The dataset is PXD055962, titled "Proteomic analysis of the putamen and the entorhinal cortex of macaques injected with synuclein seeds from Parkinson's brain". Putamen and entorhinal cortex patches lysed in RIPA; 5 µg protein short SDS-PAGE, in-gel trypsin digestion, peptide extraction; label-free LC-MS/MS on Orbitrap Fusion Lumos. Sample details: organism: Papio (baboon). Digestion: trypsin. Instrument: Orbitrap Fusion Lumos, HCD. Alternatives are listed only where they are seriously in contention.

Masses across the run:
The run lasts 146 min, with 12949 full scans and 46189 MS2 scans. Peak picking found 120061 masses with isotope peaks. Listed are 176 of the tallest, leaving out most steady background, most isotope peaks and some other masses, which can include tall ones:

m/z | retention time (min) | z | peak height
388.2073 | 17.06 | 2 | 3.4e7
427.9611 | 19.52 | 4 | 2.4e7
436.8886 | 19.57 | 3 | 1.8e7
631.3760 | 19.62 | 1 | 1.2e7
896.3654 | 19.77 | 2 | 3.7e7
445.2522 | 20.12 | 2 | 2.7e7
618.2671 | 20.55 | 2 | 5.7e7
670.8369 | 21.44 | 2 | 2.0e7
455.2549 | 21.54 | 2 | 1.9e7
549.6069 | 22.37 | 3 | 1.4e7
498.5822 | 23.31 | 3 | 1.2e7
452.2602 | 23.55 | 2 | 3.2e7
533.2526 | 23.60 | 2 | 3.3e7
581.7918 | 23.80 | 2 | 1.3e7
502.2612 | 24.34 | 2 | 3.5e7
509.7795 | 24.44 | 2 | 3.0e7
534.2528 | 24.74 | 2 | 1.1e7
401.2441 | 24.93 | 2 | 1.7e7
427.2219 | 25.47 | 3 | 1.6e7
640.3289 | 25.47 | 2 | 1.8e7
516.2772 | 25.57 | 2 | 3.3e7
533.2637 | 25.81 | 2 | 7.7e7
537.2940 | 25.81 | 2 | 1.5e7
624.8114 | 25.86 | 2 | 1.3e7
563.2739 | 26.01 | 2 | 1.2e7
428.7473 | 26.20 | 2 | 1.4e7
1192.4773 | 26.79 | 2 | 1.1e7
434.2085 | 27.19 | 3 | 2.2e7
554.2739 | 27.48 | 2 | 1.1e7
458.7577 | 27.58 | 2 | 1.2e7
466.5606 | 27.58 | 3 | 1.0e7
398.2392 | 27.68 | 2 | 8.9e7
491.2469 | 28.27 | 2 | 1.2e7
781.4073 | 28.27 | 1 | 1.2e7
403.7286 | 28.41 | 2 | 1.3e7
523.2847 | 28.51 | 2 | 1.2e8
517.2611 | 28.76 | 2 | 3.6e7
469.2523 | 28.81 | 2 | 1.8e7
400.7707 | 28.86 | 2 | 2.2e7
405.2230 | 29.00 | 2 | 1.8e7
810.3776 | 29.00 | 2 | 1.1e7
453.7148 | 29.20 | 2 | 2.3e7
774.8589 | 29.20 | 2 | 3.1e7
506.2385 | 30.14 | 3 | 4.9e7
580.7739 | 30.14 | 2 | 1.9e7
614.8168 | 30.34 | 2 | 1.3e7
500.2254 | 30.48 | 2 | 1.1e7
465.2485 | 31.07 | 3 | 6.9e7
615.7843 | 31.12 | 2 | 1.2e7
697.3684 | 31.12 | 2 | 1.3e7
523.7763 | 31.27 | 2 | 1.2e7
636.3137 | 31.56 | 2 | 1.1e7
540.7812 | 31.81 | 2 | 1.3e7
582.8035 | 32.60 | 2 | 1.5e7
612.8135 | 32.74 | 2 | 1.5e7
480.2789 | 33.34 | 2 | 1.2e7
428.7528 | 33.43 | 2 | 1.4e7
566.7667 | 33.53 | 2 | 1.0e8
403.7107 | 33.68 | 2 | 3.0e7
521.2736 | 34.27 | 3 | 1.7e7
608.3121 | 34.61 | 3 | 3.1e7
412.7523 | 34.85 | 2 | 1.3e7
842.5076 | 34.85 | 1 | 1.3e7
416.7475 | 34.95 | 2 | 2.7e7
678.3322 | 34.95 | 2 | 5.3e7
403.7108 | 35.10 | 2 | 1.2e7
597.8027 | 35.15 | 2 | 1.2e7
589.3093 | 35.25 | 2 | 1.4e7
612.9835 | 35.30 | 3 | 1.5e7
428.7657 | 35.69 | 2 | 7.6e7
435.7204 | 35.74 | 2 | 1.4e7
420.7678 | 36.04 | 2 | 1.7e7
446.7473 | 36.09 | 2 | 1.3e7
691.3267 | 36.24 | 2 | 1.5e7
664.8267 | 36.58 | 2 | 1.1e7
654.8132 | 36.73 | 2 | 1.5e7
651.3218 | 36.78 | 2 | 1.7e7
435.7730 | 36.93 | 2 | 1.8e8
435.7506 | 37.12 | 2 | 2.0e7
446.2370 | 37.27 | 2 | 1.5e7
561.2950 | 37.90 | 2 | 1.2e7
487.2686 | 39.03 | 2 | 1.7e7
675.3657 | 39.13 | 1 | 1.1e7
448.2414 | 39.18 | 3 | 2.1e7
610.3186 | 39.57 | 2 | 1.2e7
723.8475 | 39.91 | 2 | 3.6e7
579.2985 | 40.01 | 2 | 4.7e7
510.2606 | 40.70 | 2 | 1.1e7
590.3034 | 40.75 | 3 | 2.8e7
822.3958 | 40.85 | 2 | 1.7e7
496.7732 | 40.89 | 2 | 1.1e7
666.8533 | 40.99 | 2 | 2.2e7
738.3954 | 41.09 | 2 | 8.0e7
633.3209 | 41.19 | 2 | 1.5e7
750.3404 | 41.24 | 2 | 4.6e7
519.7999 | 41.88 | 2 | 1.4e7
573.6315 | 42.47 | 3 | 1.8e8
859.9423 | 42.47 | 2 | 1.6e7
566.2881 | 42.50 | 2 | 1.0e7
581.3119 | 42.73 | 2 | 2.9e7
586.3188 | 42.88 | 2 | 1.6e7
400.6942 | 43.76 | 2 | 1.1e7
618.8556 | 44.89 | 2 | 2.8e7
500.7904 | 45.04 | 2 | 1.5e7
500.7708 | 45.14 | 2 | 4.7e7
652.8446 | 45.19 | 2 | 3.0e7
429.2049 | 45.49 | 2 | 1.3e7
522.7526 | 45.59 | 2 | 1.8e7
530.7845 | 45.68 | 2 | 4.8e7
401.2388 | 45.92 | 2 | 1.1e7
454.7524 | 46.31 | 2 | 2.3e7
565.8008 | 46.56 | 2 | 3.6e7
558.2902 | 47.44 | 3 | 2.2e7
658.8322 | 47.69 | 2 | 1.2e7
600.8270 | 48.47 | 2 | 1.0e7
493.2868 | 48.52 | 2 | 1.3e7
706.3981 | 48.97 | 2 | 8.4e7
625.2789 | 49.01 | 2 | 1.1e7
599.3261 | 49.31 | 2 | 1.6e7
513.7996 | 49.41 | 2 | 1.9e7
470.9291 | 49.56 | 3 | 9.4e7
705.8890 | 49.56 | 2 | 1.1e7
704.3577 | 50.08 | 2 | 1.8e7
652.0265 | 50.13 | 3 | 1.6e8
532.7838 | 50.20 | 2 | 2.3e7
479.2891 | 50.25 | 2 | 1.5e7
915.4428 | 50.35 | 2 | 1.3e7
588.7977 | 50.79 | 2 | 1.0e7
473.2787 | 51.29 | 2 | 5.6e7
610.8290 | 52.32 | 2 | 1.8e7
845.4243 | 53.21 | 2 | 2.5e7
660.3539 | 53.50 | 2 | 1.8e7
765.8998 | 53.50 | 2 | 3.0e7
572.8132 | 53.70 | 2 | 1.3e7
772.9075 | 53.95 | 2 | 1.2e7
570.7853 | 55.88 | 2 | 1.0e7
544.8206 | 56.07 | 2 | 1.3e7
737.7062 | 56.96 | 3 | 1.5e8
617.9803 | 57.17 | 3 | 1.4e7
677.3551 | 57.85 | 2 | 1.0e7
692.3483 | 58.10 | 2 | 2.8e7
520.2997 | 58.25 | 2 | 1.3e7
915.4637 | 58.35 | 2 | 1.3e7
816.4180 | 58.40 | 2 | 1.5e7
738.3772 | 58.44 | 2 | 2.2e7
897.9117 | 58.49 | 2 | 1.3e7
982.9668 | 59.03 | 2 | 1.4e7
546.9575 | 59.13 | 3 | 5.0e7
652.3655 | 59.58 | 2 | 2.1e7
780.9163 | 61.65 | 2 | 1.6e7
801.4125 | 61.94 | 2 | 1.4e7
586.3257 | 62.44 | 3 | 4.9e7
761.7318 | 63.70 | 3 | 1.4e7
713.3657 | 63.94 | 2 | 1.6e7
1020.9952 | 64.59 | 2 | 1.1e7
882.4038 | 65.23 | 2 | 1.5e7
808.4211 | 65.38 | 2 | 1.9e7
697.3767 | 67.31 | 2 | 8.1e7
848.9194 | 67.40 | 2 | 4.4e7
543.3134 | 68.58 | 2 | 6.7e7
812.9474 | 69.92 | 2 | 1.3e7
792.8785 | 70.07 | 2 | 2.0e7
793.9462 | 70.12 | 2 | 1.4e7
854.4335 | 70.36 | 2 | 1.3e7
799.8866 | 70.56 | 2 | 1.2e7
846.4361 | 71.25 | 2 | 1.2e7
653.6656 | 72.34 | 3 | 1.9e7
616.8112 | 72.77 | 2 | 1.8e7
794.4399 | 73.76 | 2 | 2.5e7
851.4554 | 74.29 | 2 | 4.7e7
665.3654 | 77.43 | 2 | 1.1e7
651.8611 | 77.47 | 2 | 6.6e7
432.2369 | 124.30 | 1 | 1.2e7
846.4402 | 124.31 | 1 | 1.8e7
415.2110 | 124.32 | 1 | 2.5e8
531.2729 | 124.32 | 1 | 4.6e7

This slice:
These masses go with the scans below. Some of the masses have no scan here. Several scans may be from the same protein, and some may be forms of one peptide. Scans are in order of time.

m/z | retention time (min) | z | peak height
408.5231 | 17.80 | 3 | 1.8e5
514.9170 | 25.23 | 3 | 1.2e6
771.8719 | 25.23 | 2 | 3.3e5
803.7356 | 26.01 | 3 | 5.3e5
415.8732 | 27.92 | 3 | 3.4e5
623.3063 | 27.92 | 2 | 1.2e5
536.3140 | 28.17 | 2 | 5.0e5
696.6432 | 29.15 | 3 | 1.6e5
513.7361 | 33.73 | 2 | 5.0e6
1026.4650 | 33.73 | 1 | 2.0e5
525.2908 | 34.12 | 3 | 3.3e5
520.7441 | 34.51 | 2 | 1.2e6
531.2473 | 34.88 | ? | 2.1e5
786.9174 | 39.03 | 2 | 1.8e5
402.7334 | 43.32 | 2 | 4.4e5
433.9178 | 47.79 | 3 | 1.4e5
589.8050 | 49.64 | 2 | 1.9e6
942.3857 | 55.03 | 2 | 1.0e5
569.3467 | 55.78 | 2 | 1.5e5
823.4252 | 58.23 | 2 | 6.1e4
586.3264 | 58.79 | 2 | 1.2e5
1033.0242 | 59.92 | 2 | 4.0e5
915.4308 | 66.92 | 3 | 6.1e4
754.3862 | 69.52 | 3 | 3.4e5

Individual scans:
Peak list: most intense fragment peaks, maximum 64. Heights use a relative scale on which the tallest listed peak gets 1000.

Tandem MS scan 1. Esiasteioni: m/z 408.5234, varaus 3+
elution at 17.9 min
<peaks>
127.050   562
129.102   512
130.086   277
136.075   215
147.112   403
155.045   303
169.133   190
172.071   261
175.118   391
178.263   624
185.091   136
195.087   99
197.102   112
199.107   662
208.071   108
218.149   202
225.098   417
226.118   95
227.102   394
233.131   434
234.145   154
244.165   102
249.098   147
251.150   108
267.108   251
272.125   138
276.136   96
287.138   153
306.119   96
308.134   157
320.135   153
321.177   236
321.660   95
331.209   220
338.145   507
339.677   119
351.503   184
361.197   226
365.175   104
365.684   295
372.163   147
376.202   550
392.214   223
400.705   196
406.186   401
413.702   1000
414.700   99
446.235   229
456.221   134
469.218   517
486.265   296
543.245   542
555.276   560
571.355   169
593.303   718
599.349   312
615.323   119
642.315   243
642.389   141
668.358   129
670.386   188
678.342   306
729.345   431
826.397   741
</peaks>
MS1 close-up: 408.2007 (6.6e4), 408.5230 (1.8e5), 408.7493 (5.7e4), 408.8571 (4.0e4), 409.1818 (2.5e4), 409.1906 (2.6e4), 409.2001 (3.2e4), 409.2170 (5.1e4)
Proposed sequence: GNPEPSVHC[Carbamidomethyl]AR [99%]
Source protein: Intercellular adhesion molecule 5 (ICAM5, A0A0A0MUU6, Papio anubis)
Peak labels: 175.118 is y1, 406.186 is y3, 543.245 is y4, 272.125 is y4^2, 642.315 is y5, 321.660 is y5^2, 729.345 is y6, 365.175 is y6^2, 826.397 is y7, 413.702 is y7^2, 351.503 is y9^3, 172.071 is b2, 469.218 is y8-H2O^2, 155.045 is b2-NH3

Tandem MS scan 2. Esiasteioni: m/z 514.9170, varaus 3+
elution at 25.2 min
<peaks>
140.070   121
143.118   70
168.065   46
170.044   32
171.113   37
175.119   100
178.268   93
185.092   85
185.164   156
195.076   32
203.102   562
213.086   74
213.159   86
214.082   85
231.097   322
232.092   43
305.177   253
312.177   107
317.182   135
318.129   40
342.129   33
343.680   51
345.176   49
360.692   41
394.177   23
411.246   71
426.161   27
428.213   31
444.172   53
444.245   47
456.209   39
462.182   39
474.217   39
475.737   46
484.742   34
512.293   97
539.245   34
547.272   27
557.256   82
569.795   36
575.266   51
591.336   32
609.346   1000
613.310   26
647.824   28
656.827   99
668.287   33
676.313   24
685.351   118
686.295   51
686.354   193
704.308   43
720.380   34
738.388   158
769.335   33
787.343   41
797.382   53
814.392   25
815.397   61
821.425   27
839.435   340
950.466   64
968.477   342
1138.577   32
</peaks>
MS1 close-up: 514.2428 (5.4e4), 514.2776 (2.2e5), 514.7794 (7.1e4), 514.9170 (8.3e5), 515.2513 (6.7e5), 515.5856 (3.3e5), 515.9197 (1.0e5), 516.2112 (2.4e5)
Proposed sequence: TESSGIETEPTVHR [99%]
Source protein: Erythrocyte membrane protein band 4.1 like 3 (EPB41L3, A0A2I3MPL2, Papio anubis)
Peak labels: 175.119 is y1, 312.177 is y2, 411.246 is y3, 512.293 is y4, 609.346 is y5, 305.177 is y5^2, 738.388 is y6, 839.435 is y7, 968.477 is y8, 484.742 is y8^2, 1138.577 is y10, 569.795 is y10^2, 613.310 is y11^2, 656.827 is y12^2, 231.097 is b2, 318.129 is b3, 462.182 is b5, 575.266 is b6, 704.308 is b7, 591.336 is y5-H2O, 720.380 is y6-H2O, 360.692 is y6-H2O^2, 821.425 is y7-H2O, 950.466 is y8-H2O, 475.737 is y8-H2O^2, 647.824 is y12-H2O^2, 213.086 is b2-H2O, 444.172 is b5-H2O, 557.256 is b6-H2O, 686.295 is b7-H2O, 787.343 is b8-H2O, 203.102 is a2, 547.272 is a6, 676.313 is a7, 143.118 is GI-CO internal, 171.113 is GI internal, 214.082 is SSG-H2O internal, 232.092 is SSG internal, 345.176 is SSGI internal

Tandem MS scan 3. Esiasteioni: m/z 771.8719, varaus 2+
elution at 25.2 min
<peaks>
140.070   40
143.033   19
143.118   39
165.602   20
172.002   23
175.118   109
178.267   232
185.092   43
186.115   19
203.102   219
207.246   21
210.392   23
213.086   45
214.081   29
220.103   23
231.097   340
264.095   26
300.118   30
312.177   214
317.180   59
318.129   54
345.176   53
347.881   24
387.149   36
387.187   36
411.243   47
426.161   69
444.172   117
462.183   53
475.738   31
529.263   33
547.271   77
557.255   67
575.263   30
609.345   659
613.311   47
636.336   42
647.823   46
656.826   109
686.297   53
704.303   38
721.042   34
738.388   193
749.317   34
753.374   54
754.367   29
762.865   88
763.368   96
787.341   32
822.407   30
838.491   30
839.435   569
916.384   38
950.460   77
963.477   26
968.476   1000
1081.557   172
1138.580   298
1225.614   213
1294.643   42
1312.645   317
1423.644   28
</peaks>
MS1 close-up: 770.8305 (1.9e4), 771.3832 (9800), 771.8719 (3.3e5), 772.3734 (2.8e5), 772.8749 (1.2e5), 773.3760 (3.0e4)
The same neutral mass as scan 2, in a different charge state and at about the same time. The peaks in common include that scan's y3, y5, y6, y7, y8, y10, y11^2 and y12^2.
Proposed sequence: TESSGIETEPTVHR [99%]
Source protein: Erythrocyte membrane protein band 4.1 like 3 (EPB41L3, A0A2I3MPL2, Papio anubis)
Peak labels: 175.118 is y1, 312.177 is y2, 411.243 is y3, 609.345 is y5, 738.388 is y6, 839.435 is y7, 968.476 is y8, 1081.557 is y9, 1138.580 is y10, 1225.614 is y11, 613.311 is y11^2, 1312.645 is y12, 656.826 is y12^2, 231.097 is b2, 318.129 is b3, 462.183 is b5, 575.263 is b6, 704.303 is b7, 822.407 is y7-NH3, 950.460 is y8-H2O, 475.738 is y8-H2O^2, 1294.643 is y12-H2O, 647.823 is y12-H2O^2, 213.086 is b2-H2O, 300.118 is b3-H2O, 387.149 is b4-H2O, 444.172 is b5-H2O, 557.255 is b6-H2O, 686.297 is b7-H2O, 787.341 is b8-H2O, 916.384 is b9-H2O, 203.102 is a2, 547.271 is a6, 762.865 is precursor-H2O^2, 345.176 is SSGI internal, 387.187 is SGIE internal, 763.368 is precursor-H2O^2 13C

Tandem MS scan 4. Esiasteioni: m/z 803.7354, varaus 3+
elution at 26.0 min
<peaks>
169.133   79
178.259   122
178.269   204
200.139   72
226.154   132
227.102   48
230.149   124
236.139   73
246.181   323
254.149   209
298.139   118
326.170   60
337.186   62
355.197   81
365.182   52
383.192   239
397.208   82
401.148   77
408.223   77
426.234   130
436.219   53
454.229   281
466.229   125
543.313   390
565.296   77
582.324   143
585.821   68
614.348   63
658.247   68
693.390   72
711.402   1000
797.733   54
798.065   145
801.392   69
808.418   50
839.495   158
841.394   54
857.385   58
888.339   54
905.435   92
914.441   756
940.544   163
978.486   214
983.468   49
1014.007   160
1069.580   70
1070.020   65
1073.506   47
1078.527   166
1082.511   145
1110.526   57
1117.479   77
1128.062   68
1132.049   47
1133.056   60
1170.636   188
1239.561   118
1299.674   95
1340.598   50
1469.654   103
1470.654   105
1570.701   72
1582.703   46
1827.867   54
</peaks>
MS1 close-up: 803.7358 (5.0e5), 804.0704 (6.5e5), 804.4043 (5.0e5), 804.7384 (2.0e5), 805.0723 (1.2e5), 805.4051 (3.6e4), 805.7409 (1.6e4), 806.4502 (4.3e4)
Proposed sequence: DDEILKVQTKEDGDVFMWLK [60%]
Source protein: Protein sel-1 homolog 3 (SEL1L3, A0A096NZL1, Papio anubis), if the peptide is right
Peak labels: 1110.526 is y9, 1239.561 is y10, 1170.636 is b10, 585.821 is b10^2, 1299.674 is b11, 1132.049 is b19^2, 797.733 is precursor-H2O^3, 798.065 is precursor-NH3^3

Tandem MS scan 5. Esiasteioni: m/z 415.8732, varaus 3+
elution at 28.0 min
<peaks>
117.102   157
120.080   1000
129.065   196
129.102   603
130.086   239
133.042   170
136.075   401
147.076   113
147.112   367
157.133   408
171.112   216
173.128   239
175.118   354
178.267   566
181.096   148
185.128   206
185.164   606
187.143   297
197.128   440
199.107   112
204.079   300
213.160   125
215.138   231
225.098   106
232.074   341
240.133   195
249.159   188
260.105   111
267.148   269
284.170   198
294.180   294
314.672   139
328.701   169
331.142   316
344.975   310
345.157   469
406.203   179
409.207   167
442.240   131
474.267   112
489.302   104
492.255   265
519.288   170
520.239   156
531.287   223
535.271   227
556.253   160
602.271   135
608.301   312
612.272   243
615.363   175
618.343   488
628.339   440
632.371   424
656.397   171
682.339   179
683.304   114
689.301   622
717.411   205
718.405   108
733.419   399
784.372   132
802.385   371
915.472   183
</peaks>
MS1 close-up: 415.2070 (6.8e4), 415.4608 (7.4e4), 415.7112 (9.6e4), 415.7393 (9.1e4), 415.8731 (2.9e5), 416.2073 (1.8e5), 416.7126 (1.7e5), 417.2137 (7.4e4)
Proposed sequence: VC[Carbamidomethyl]ALLSC[Carbamidomethyl]ASHK [99%]
Source protein: aldose reductase (A0A096N0G7, Papio anubis)
Peak labels: 147.112 is y1, 284.170 is y2, 442.240 is y4, 602.271 is y5, 689.301 is y6, 345.157 is y6^2, 802.385 is y7, 915.472 is y8, 260.105 is b2, 331.142 is b3, 129.102 is y1-H2O, 130.086 is y1-NH3, 784.372 is y7-H2O, 133.042 is Imm-C(cam)

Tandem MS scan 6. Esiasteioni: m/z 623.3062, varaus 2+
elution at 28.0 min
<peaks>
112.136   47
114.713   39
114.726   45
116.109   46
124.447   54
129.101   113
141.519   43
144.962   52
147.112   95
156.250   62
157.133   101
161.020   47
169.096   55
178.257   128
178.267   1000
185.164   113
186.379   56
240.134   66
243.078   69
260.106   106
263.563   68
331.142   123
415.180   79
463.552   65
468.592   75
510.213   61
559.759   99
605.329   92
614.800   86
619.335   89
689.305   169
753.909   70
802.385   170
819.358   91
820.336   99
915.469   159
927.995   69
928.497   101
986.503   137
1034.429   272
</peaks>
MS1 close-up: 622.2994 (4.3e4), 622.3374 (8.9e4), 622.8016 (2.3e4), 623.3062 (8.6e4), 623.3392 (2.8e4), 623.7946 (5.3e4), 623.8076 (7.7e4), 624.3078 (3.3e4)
Same neutral mass as scan 5, in a different charge state and at about the same time. Recurring here: scan 5's b2, b3, y1, y6, y7 and y8.
Proposed sequence: VC[Carbamidomethyl]ALLSC[Carbamidomethyl]ASHK [99%]
Source protein: aldose reductase (A0A096N0G7, Papio anubis)
Peak labels: 147.112 is y1, 689.305 is y6, 802.385 is y7, 915.469 is y8, 986.503 is y9, 260.106 is b2, 331.142 is b3, 129.101 is y1-H2O

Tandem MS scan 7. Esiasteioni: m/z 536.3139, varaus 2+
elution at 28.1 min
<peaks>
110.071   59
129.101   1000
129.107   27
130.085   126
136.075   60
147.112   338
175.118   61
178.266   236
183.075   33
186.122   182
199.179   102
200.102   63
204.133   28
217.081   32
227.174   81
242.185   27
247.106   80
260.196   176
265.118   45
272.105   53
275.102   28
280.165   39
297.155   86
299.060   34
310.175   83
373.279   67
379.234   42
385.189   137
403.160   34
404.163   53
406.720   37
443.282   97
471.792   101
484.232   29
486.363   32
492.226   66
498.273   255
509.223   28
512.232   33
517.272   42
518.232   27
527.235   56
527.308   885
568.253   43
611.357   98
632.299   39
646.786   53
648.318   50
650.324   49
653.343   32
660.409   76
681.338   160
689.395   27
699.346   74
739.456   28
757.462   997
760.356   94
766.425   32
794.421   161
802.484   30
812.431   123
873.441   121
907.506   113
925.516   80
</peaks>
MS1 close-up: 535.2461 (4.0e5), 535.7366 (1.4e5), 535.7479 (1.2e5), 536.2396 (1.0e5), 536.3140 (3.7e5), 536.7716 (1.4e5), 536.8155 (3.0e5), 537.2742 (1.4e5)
Proposed sequence: EGKPC[Propionamide]IIIK [90%]
Source protein: Sodium/potassium-transporting ATPase subunit beta (ATP1B1, A0A096MRZ6, Papio anubis)
Peak labels: 147.112 is y1, 260.196 is y2, 373.279 is y3, 486.363 is y4, 660.409 is y5, 757.462 is y6, 379.234 is y6^2, 443.282 is y7^2, 471.792 is y8^2, 699.346 is b6, 812.431 is b7, 406.720 is b7^2, 925.516 is b8, 129.101 is y1-H2O, 130.085 is y1-NH3, 242.185 is y2-H2O, 297.155 is b3-H2O, 568.253 is b5-H2O, 681.338 is b6-H2O, 794.421 is b7-H2O, 907.506 is b8-H2O, 527.308 is precursor-H2O^2, 186.122 is GK internal, 199.179 is II-CO internal, 227.174 is II internal, 272.105 is PC[Propionamide] internal, 385.189 is PC[Propionamide]I internal, 498.273 is PC[Propionamide]II internal, 611.357 is PC[Propionamide]III internal

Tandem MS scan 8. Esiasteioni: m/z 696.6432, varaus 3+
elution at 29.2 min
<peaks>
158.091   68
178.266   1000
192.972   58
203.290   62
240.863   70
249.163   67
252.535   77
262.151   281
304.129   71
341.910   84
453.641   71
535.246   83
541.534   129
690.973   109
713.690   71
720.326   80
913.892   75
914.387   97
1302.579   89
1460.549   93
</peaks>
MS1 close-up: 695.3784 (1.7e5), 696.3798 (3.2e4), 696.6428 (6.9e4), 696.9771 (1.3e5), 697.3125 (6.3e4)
Proposed sequence: EDAGIYHC[Propionamide]VATNAHGTDSR [35%]
Source protein: Intercellular adhesion molecule 5 (ICAM5, A0A0A0MUU6, Papio anubis), if the peptide is right
Peak labels: 262.151 is y2, 535.246 is y5, 1302.579 is y12, 720.326 is y13^2, 913.892 is b17^2, 158.091 is y1-NH3, 690.973 is precursor-NH3^3, 914.387 is b17^2 13C

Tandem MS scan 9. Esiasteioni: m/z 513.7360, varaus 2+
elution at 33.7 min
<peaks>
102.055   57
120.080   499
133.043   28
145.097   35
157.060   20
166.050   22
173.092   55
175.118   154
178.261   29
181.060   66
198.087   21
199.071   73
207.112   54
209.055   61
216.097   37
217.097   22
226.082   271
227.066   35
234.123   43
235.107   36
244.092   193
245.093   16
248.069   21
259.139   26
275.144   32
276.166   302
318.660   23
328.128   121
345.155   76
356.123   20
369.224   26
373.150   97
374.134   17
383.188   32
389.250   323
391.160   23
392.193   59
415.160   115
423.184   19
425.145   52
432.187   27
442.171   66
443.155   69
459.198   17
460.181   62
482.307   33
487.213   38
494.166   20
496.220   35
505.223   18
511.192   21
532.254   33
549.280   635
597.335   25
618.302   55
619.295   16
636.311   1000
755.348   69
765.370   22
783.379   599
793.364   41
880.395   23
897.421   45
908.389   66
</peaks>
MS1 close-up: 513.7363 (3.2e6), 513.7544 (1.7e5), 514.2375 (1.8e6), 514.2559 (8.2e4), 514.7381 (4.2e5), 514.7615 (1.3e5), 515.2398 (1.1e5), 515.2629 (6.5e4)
Proposed sequence: ENFSC[Carbamidomethyl]LTR [99%]
Source protein: Malate dehydrogenase (MDH1, A0A2I3MVX8, Papio anubis)
Peak labels: 175.118 is y1, 276.166 is y2, 389.250 is y3, 549.280 is y4, 275.144 is y4^2, 636.311 is y5, 318.660 is y5^2, 783.379 is y6, 392.193 is y6^2, 897.421 is y7, 244.092 is b2, 391.160 is b3, 259.139 is y2-NH3, 532.254 is y4-NH3, 618.302 is y5-H2O, 765.370 is y6-H2O, 383.188 is y6-H2O^2, 880.395 is y7-NH3, 226.082 is b2-H2O, 227.066 is b2-NH3, 373.150 is b3-H2O, 374.134 is b3-NH3, 460.181 is b4-H2O, 102.055 is a1, 216.097 is a2, 505.223 is precursor-NH3^2, 207.112 is FS-CO internal, 217.097 is FS-H2O internal, 235.107 is FS internal, 248.069 is SC[Carbamidomethyl] internal, 120.080 is Imm-F, 133.043 is Imm-C(cam)

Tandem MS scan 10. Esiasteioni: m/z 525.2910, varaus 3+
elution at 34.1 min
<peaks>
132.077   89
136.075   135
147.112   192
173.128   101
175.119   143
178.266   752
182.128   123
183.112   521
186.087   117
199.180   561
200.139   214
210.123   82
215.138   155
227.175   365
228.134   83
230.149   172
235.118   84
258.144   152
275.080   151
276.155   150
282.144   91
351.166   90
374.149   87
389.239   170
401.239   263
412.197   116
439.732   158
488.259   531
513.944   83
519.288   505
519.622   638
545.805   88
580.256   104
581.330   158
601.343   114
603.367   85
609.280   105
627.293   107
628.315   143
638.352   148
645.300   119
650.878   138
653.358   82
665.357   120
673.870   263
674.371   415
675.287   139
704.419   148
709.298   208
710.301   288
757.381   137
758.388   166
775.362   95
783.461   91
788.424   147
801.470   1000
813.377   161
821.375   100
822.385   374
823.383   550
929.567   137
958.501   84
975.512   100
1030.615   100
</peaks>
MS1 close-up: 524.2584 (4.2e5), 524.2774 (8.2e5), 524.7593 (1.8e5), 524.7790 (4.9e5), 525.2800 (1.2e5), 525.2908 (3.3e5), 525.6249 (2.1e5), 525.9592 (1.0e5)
Proposed sequence: QVANMTKPTTIIEK [99%]
Source protein: Fatty acid binding protein 3 (FABP3, A0A096N101, Papio anubis)
Peak labels: 147.112 is y1, 276.155 is y2, 389.239 is y3, 603.367 is y5, 704.419 is y6, 801.470 is y7, 401.239 is y7^2, 929.567 is y8, 1030.615 is y9, 581.330 is y10^2, 638.352 is y11^2, 673.870 is y12^2, 228.134 is b2, 645.300 is b6, 258.144 is y2-H2O, 783.461 is y7-H2O, 665.357 is y12-NH3^2, 210.123 is b2-H2O, 282.144 is b3-NH3, 627.293 is b6-H2O, 200.139 is a2, 519.288 is precursor-H2O^3, 519.622 is precursor-H2O^3 13C, 674.371 is y12^2 13C

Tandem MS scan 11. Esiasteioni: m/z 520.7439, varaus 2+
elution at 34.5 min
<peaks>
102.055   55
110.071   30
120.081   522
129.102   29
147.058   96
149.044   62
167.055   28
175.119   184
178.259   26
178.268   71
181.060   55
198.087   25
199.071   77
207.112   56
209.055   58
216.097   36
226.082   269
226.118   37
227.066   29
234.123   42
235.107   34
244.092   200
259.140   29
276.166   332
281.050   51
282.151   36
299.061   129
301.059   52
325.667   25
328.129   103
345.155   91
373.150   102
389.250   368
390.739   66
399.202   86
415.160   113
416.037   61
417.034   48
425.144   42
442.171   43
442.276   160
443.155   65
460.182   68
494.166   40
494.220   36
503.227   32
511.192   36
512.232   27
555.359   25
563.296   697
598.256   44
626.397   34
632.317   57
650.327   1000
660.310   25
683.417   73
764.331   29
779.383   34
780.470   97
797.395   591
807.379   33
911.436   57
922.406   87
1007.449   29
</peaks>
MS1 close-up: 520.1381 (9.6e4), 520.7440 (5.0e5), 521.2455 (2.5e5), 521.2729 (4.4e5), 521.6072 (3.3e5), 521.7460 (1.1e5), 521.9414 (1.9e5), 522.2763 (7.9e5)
Relative to scan 9, this peptide measures about 14.02 Da heavier. Shared peaks include that scan's b2, y1, y2 and y3. Shifted by that mass, divided by the ion's charge: that scan's y4 to 563.296, y4^2 to 282.151, y5 to 650.327, y5^2 to 325.667, y6 to 797.395.
Proposed sequence: ENFSC[Propionamide]LTR [90%]
Source protein: Malate dehydrogenase (MDH1, A0A2I3MVX8, Papio anubis)
Peak labels: 175.119 is y1, 276.166 is y2, 389.250 is y3, 563.296 is y4, 282.151 is y4^2, 650.327 is y5, 325.667 is y5^2, 797.395 is y6, 399.202 is y6^2, 911.436 is y7, 244.092 is b2, 259.140 is y2-NH3, 632.317 is y5-H2O, 779.383 is y6-H2O, 226.082 is b2-H2O, 227.066 is b2-NH3, 373.150 is b3-H2O, 460.182 is b4-H2O, 102.055 is a1, 216.097 is a2, 512.232 is precursor-NH3^2, 207.112 is FS-CO internal, 235.107 is FS internal, 120.081 is Imm-F

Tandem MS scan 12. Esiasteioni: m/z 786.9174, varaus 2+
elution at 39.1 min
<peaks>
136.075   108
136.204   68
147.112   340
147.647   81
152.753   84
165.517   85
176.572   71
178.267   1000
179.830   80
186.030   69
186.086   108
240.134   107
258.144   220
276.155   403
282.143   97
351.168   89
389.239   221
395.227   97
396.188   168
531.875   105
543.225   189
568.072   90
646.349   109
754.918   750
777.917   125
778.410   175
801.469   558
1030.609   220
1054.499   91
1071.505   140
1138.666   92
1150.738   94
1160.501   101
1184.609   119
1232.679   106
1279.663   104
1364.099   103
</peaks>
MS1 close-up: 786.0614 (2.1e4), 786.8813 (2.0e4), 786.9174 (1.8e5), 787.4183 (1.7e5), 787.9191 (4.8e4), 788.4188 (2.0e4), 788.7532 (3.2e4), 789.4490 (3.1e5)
Relative to scan 10, this peptide measures about 1.03 Da lighter. Recurring here: scan 10's y1, y2, y3, y7 and y9.
Proposed sequence: [Gln->pyro-Glu]-QVANM[Oxidation]TKPTTIIEK [99%]
Source protein: Fatty acid binding protein 3 (FABP3, A0A096N101, Papio anubis)
Peak labels: 147.112 is y1, 276.155 is y2, 389.239 is y3, 801.469 is y7, 1030.609 is y9, 646.349 is y11^2, 282.143 is b3, 396.188 is b4, 543.225 is b5, 1071.505 is b10, 1184.609 is b11, 258.144 is y2-H2O, 1054.499 is b10-NH3, 1279.663 is b12-H2O, 754.918 is precursor-CH4SO^2, 777.917 is precursor-H2O^2, 778.410 is precursor-NH3^2, 186.086 is AN internal

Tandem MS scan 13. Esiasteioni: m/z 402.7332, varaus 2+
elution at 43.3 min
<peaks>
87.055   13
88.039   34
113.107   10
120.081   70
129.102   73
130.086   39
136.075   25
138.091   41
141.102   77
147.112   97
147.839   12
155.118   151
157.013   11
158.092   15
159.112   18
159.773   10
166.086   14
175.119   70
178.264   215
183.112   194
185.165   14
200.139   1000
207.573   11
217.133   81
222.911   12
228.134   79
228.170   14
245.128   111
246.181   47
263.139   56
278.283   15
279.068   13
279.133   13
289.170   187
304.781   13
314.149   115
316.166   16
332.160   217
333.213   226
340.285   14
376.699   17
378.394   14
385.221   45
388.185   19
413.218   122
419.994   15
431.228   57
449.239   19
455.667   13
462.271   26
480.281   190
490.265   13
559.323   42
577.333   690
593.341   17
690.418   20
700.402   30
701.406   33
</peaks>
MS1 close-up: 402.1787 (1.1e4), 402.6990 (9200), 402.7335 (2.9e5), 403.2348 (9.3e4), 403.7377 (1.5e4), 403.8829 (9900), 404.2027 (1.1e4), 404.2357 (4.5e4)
Proposed sequence: NLPFSVK [99%]
Source protein: Cytochrome c oxidase subunit 7C, mitochondrial (A0A8I5R5X8, Papio anubis)
Peak labels: 147.112 is y1, 246.181 is y2, 333.213 is y3, 480.281 is y4, 577.333 is y5, 289.170 is y5^2, 690.418 is y6, 228.134 is b2, 129.102 is y1-H2O, 130.086 is y1-NH3, 228.170 is y2-H2O, 462.271 is y4-H2O, 559.323 is y5-H2O, 87.055 is a1, 200.139 is a2, 217.133 is PF-CO internal, 245.128 is PF internal, 314.149 is PFS-H2O internal, 332.160 is PFS internal, 431.228 is PFSV internal, 120.081 is Imm-F

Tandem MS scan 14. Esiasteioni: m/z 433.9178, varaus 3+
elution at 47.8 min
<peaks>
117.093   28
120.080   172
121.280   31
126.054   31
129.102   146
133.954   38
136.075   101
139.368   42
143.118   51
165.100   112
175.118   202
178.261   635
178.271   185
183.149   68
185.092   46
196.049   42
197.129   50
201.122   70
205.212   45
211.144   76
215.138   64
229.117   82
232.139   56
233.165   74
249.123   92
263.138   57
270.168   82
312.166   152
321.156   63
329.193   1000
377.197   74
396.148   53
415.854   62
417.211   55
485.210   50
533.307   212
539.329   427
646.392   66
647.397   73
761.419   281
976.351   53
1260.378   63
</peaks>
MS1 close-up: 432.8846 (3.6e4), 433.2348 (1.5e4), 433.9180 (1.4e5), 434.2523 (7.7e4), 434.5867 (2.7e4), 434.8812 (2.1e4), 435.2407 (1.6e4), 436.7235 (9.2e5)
Proposed sequence: KYGLALDPIPGR [99%]
Source protein: Protein bassoon (A0A096NDF4, Papio anubis)
Peak labels: 175.118 is y1, 232.139 is y2, 329.193 is y3, 165.100 is y3^2, 539.329 is y5, 270.168 is y5^2, 533.307 is b5, 646.392 is b6, 761.419 is b7, 312.166 is y3-NH3, 183.149 is PI-CO internal, 201.122 is LD-CO internal, 211.144 is PI internal, 229.117 is LD internal, 136.075 is Imm-Y

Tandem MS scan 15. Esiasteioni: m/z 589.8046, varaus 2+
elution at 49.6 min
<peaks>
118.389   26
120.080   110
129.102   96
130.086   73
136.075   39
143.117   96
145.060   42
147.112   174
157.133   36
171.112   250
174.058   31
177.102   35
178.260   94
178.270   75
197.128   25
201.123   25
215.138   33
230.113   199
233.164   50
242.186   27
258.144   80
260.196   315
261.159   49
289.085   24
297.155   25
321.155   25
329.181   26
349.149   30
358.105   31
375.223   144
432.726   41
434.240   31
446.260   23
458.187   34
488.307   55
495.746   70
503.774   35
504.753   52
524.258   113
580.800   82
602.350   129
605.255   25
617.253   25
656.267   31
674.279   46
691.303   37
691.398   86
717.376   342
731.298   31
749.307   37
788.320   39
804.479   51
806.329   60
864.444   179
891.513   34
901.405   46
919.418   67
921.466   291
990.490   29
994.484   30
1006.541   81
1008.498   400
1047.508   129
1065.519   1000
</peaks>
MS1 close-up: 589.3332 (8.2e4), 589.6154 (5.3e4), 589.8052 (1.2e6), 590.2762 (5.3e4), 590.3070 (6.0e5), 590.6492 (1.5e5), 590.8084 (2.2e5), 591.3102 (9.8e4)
Proposed sequence: IGSGFDNIDIK [99%]
Source protein: C-terminal-binding protein 1 (CTBP1, A0A096N3F3, Papio anubis)
Peak labels: 147.112 is y1, 260.196 is y2, 375.223 is y3, 488.307 is y4, 602.350 is y5, 717.376 is y6, 864.444 is y7, 432.726 is y7^2, 921.466 is y8, 1008.498 is y9, 504.753 is y9^2, 1065.519 is y10, 171.112 is b2, 258.144 is b3, 691.303 is b7, 919.418 is b9, 129.102 is y1-H2O, 130.086 is y1-NH3, 242.186 is y2-H2O, 990.490 is y9-H2O, 495.746 is y9-H2O^2, 1047.508 is y10-H2O, 524.258 is y10-H2O^2, 297.155 is b4-H2O, 674.279 is b7-NH3, 901.405 is b9-H2O, 143.117 is a2, 580.800 is precursor-H2O^2, 145.060 is GS internal, 349.149 is GSGF internal, 458.187 is DNID internal, 120.080 is Imm-F

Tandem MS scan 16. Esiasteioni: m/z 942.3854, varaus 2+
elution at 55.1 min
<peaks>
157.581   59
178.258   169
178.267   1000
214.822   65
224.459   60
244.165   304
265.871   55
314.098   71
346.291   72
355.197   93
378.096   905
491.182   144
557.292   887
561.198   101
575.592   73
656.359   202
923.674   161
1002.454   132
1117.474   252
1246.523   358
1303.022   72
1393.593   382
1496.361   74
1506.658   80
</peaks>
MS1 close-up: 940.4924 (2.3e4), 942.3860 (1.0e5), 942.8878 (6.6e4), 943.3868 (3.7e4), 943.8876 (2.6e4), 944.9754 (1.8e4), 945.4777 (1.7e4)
Proposed sequence: no confident match

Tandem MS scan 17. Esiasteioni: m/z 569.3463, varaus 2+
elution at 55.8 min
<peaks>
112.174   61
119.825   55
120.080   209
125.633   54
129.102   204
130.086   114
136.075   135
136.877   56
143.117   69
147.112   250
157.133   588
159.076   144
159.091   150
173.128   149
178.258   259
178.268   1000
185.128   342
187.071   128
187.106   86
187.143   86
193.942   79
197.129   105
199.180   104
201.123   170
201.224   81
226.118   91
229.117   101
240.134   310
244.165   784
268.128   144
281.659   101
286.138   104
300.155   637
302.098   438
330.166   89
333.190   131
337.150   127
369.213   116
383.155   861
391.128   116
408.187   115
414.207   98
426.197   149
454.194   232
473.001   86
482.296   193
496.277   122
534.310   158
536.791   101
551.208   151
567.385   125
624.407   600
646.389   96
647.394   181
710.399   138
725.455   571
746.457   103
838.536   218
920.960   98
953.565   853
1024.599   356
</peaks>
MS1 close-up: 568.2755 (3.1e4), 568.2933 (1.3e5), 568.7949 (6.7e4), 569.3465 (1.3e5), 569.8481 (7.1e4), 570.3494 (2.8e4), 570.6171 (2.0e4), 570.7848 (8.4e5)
Proposed sequence: LADLTGPIIPK [99%]
Source protein: Tudor domain containing 7 (TDRD7, A0A096P138, Papio anubis)
Peak labels: 147.112 is y1, 244.165 is y2, 567.385 is y5, 624.407 is y6, 725.455 is y7, 838.536 is y8, 953.565 is y9, 1024.599 is y10, 185.128 is b2, 300.155 is b3, 129.102 is y1-H2O, 130.086 is y1-NH3, 496.277 is b5-H2O, 157.133 is a2, 159.076 is TG internal, 187.071 is AD internal, 201.123 is DL-CO internal, 229.117 is DL internal, 330.166 is DLT internal, 369.213 is LTGP internal

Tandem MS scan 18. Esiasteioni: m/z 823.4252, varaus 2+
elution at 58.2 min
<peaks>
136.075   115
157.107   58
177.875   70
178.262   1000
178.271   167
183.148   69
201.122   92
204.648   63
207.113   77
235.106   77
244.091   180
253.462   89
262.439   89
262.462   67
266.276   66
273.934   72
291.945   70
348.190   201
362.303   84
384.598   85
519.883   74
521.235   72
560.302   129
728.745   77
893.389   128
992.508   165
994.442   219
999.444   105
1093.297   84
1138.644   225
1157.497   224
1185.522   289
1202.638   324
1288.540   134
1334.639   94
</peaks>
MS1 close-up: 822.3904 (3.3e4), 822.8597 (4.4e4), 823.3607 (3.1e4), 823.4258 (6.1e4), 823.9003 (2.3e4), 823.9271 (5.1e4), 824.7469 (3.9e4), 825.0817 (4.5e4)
Proposed sequence: SLDGAPIGVVDQSLM[Oxidation]K [60%]
Source protein: Erythrocyte membrane protein band 4.1 like 2 (EPB41L2, A0A096P067, Papio anubis), if the peptide is right
Peak labels: 992.508 is y9, 1202.638 is y11, 201.122 is b2, 1138.644 is y11-CH4SO

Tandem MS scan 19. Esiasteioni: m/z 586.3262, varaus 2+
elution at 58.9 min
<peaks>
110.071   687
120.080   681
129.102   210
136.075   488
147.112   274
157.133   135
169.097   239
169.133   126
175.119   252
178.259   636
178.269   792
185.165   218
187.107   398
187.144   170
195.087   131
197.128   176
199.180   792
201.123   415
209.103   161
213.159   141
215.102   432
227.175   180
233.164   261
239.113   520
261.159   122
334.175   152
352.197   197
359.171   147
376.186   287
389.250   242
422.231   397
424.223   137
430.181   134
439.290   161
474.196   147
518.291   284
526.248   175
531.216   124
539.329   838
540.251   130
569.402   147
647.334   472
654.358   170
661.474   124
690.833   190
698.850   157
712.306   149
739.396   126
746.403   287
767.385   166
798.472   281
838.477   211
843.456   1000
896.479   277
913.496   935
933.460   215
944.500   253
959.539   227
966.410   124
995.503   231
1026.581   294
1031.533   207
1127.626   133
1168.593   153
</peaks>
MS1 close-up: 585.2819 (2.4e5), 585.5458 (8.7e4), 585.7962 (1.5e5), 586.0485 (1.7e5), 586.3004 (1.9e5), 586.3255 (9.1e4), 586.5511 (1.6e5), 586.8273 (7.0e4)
Compared with scan 14, this peptide measures about 128.09 Da lighter. The peaks in common include scan 14's y1 and y5. Shifted by that mass: scan 14's b6 to 518.291 (b5 here).
Proposed sequence: YGLALDPIPGR [99%]
Source protein: Protein bassoon (A0A096NDF4, Papio anubis)
Peak labels: 175.119 is y1, 539.329 is y5, 654.358 is y6, 838.477 is y8, 334.175 is b3, 518.291 is b5, 843.456 is b8, 136.075 is Imm-Y

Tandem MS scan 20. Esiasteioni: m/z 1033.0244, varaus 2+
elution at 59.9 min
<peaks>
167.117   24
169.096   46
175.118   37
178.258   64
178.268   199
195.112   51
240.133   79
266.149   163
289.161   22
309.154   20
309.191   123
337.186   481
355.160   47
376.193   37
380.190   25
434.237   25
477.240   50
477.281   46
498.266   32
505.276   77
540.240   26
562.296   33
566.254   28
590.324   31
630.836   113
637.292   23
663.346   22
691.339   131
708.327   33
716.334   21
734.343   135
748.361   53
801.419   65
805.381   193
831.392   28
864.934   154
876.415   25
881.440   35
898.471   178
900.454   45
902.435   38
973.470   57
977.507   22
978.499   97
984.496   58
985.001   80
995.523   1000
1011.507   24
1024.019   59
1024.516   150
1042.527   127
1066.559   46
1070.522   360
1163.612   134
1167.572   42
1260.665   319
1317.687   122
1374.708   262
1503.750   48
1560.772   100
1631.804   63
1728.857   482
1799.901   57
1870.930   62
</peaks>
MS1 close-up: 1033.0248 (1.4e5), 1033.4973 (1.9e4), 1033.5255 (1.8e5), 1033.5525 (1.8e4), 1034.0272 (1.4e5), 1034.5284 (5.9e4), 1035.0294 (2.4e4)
Proposed sequence: PPAAPAGEGGPPAPPPNLTSNR [99%]
Source protein: Vesicle associated membrane protein 2 (VAMP2, A0A2I3MTC2, Papio anubis)
Peak labels: 175.118 is y1, 289.161 is y2, 376.193 is y3, 477.240 is y4, 590.324 is y5, 801.419 is y7, 898.471 is y8, 995.523 is y9, 1066.559 is y10, 1163.612 is y11, 1260.665 is y12, 630.836 is y12^2, 1317.687 is y13, 1374.708 is y14, 1503.750 is y15, 1560.772 is y16, 1631.804 is y17, 1728.857 is y18, 864.934 is y18^2, 1799.901 is y19, 900.454 is y19^2, 1870.930 is y20, 984.496 is y21^2, 195.112 is b2, 266.149 is b3, 337.186 is b4, 434.237 is b5, 505.276 is b6, 562.296 is b7, 691.339 is b8, 748.361 is b9, 805.381 is b10, 902.435 is b11, 1070.522 is b13, 1167.572 is b14, 881.440 is y8-NH3, 977.507 is y9-H2O, 978.499 is y9-NH3, 167.117 is a2, 309.191 is a4, 477.281 is a6, 663.346 is a8, 1042.527 is a13, 1024.019 is precursor-H2O^2, 1024.516 is precursor-NH3^2, 169.096 is PA internal, 240.133 is PAA internal, 309.154 is PPN internal, 355.160 is PAGE internal, 985.001 is y21^2 13C

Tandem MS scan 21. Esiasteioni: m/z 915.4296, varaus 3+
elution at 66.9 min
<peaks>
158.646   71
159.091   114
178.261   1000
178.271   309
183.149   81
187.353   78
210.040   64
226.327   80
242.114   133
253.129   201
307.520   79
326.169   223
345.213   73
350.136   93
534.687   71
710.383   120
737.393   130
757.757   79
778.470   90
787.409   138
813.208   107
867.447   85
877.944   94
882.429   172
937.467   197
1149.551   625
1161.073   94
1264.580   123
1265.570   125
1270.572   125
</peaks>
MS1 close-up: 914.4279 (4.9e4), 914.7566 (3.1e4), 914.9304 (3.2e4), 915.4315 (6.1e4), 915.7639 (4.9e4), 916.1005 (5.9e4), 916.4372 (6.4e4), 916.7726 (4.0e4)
Proposed sequence: THSAVTLGDWSDPLDPDAEAQTVYR [90%]
Source protein: RAS protein activator like 1 (RASAL1, A0A096NEB0, Papio anubis)
Peak labels: 737.393 is y6, 937.467 is y8, 1149.551 is y10, 1264.580 is y11, 710.383 is b7, 882.429 is b9, 1270.572 is b12, 326.169 is DPL internal, 159.091 is Imm-W

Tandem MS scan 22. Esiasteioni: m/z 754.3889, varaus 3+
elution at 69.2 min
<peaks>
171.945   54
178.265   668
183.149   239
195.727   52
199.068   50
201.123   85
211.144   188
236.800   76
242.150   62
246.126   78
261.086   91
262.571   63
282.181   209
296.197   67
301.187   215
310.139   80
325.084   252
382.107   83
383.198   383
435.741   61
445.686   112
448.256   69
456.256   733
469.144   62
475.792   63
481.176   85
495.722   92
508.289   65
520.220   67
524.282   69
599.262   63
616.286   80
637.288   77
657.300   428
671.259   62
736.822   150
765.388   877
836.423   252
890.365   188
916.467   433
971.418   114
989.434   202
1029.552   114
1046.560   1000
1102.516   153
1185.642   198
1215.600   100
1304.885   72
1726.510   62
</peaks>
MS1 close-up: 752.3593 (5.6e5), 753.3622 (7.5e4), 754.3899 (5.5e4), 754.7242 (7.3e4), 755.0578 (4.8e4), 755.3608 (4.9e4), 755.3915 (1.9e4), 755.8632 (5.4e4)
Proposed sequence: C[Carbamidomethyl]VGSGGATE[Methyl]GVLLPLAPPDPSPR [35%]
Source protein: Intercellular adhesion molecule 5 (ICAM5, A0A0A0MUU6, Papio anubis), if the peptide is right
Peak labels: 456.256 is y4, 765.388 is y7, 383.198 is y7^2, 836.423 is y8, 1046.560 is y10, 890.365 is b10, 989.434 is b11, 1102.516 is b12, 1215.600 is b13, 971.418 is b11-H2O, 183.149 is LP-CO internal, 211.144 is LP internal, 282.181 is PLA internal, 310.139 is PPD internal

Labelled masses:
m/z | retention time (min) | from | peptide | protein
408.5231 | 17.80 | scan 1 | GNPEPSVHC[Carbamidomethyl]AR | ICAM5
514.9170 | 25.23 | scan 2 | TESSGIETEPTVHR | EPB41L3
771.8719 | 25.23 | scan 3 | TESSGIETEPTVHR | EPB41L3
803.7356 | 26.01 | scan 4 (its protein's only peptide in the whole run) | DDEILKVQTKEDGDVFMWLK (uncertain) | SEL1L3, if the peptide is right (rests on one peptide)
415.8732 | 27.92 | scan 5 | VC[Carbamidomethyl]ALLSC[Carbamidomethyl]ASHK | aldose reductase (A0A096N0G7)
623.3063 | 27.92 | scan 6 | VC[Carbamidomethyl]ALLSC[Carbamidomethyl]ASHK | aldose reductase (A0A096N0G7)
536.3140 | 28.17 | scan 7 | EGKPC[Propionamide]IIIK | ATP1B1
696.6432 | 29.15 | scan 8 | EDAGIYHC[Propionamide]VATNAHGTDSR (only a guess) | ICAM5, if the peptide is right
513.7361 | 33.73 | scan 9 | ENFSC[Carbamidomethyl]LTR | MDH1
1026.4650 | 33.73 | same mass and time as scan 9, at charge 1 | ENFSC[Carbamidomethyl]LTR | MDH1
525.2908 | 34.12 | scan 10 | QVANMTKPTTIIEK | FABP3
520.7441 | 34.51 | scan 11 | ENFSC[Propionamide]LTR | MDH1
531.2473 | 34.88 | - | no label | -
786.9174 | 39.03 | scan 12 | [Gln->pyro-Glu]-QVANM[Oxidation]TKPTTIIEK | FABP3
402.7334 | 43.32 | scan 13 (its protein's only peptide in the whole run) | NLPFSVK | Cytochrome c oxidase subunit 7C, mitochondrial (A0A8I5R5X8) (rests on one peptide)
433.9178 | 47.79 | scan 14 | KYGLALDPIPGR | Protein bassoon (A0A096NDF4)
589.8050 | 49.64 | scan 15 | IGSGFDNIDIK | CTBP1
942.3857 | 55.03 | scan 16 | no label | -
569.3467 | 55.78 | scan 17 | LADLTGPIIPK | TDRD7
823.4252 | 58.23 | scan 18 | SLDGAPIGVVDQSLM[Oxidation]K (uncertain) | EPB41L2, if the peptide is right
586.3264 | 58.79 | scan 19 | YGLALDPIPGR | Protein bassoon (A0A096NDF4)
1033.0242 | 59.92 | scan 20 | PPAAPAGEGGPPAPPPNLTSNR | VAMP2
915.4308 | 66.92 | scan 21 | THSAVTLGDWSDPLDPDAEAQTVYR | RASAL1
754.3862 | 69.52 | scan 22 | C[Carbamidomethyl]VGSGGATE[Methyl]GVLLPLAPPDPSPR (only a guess) | ICAM5, if the peptide is right

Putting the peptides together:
- Scans 14 and 19: 2 peptides of Protein bassoon (A0A096NDF4, Papio anubis). These scans cover residues 1046-1057 of its 2248 residues.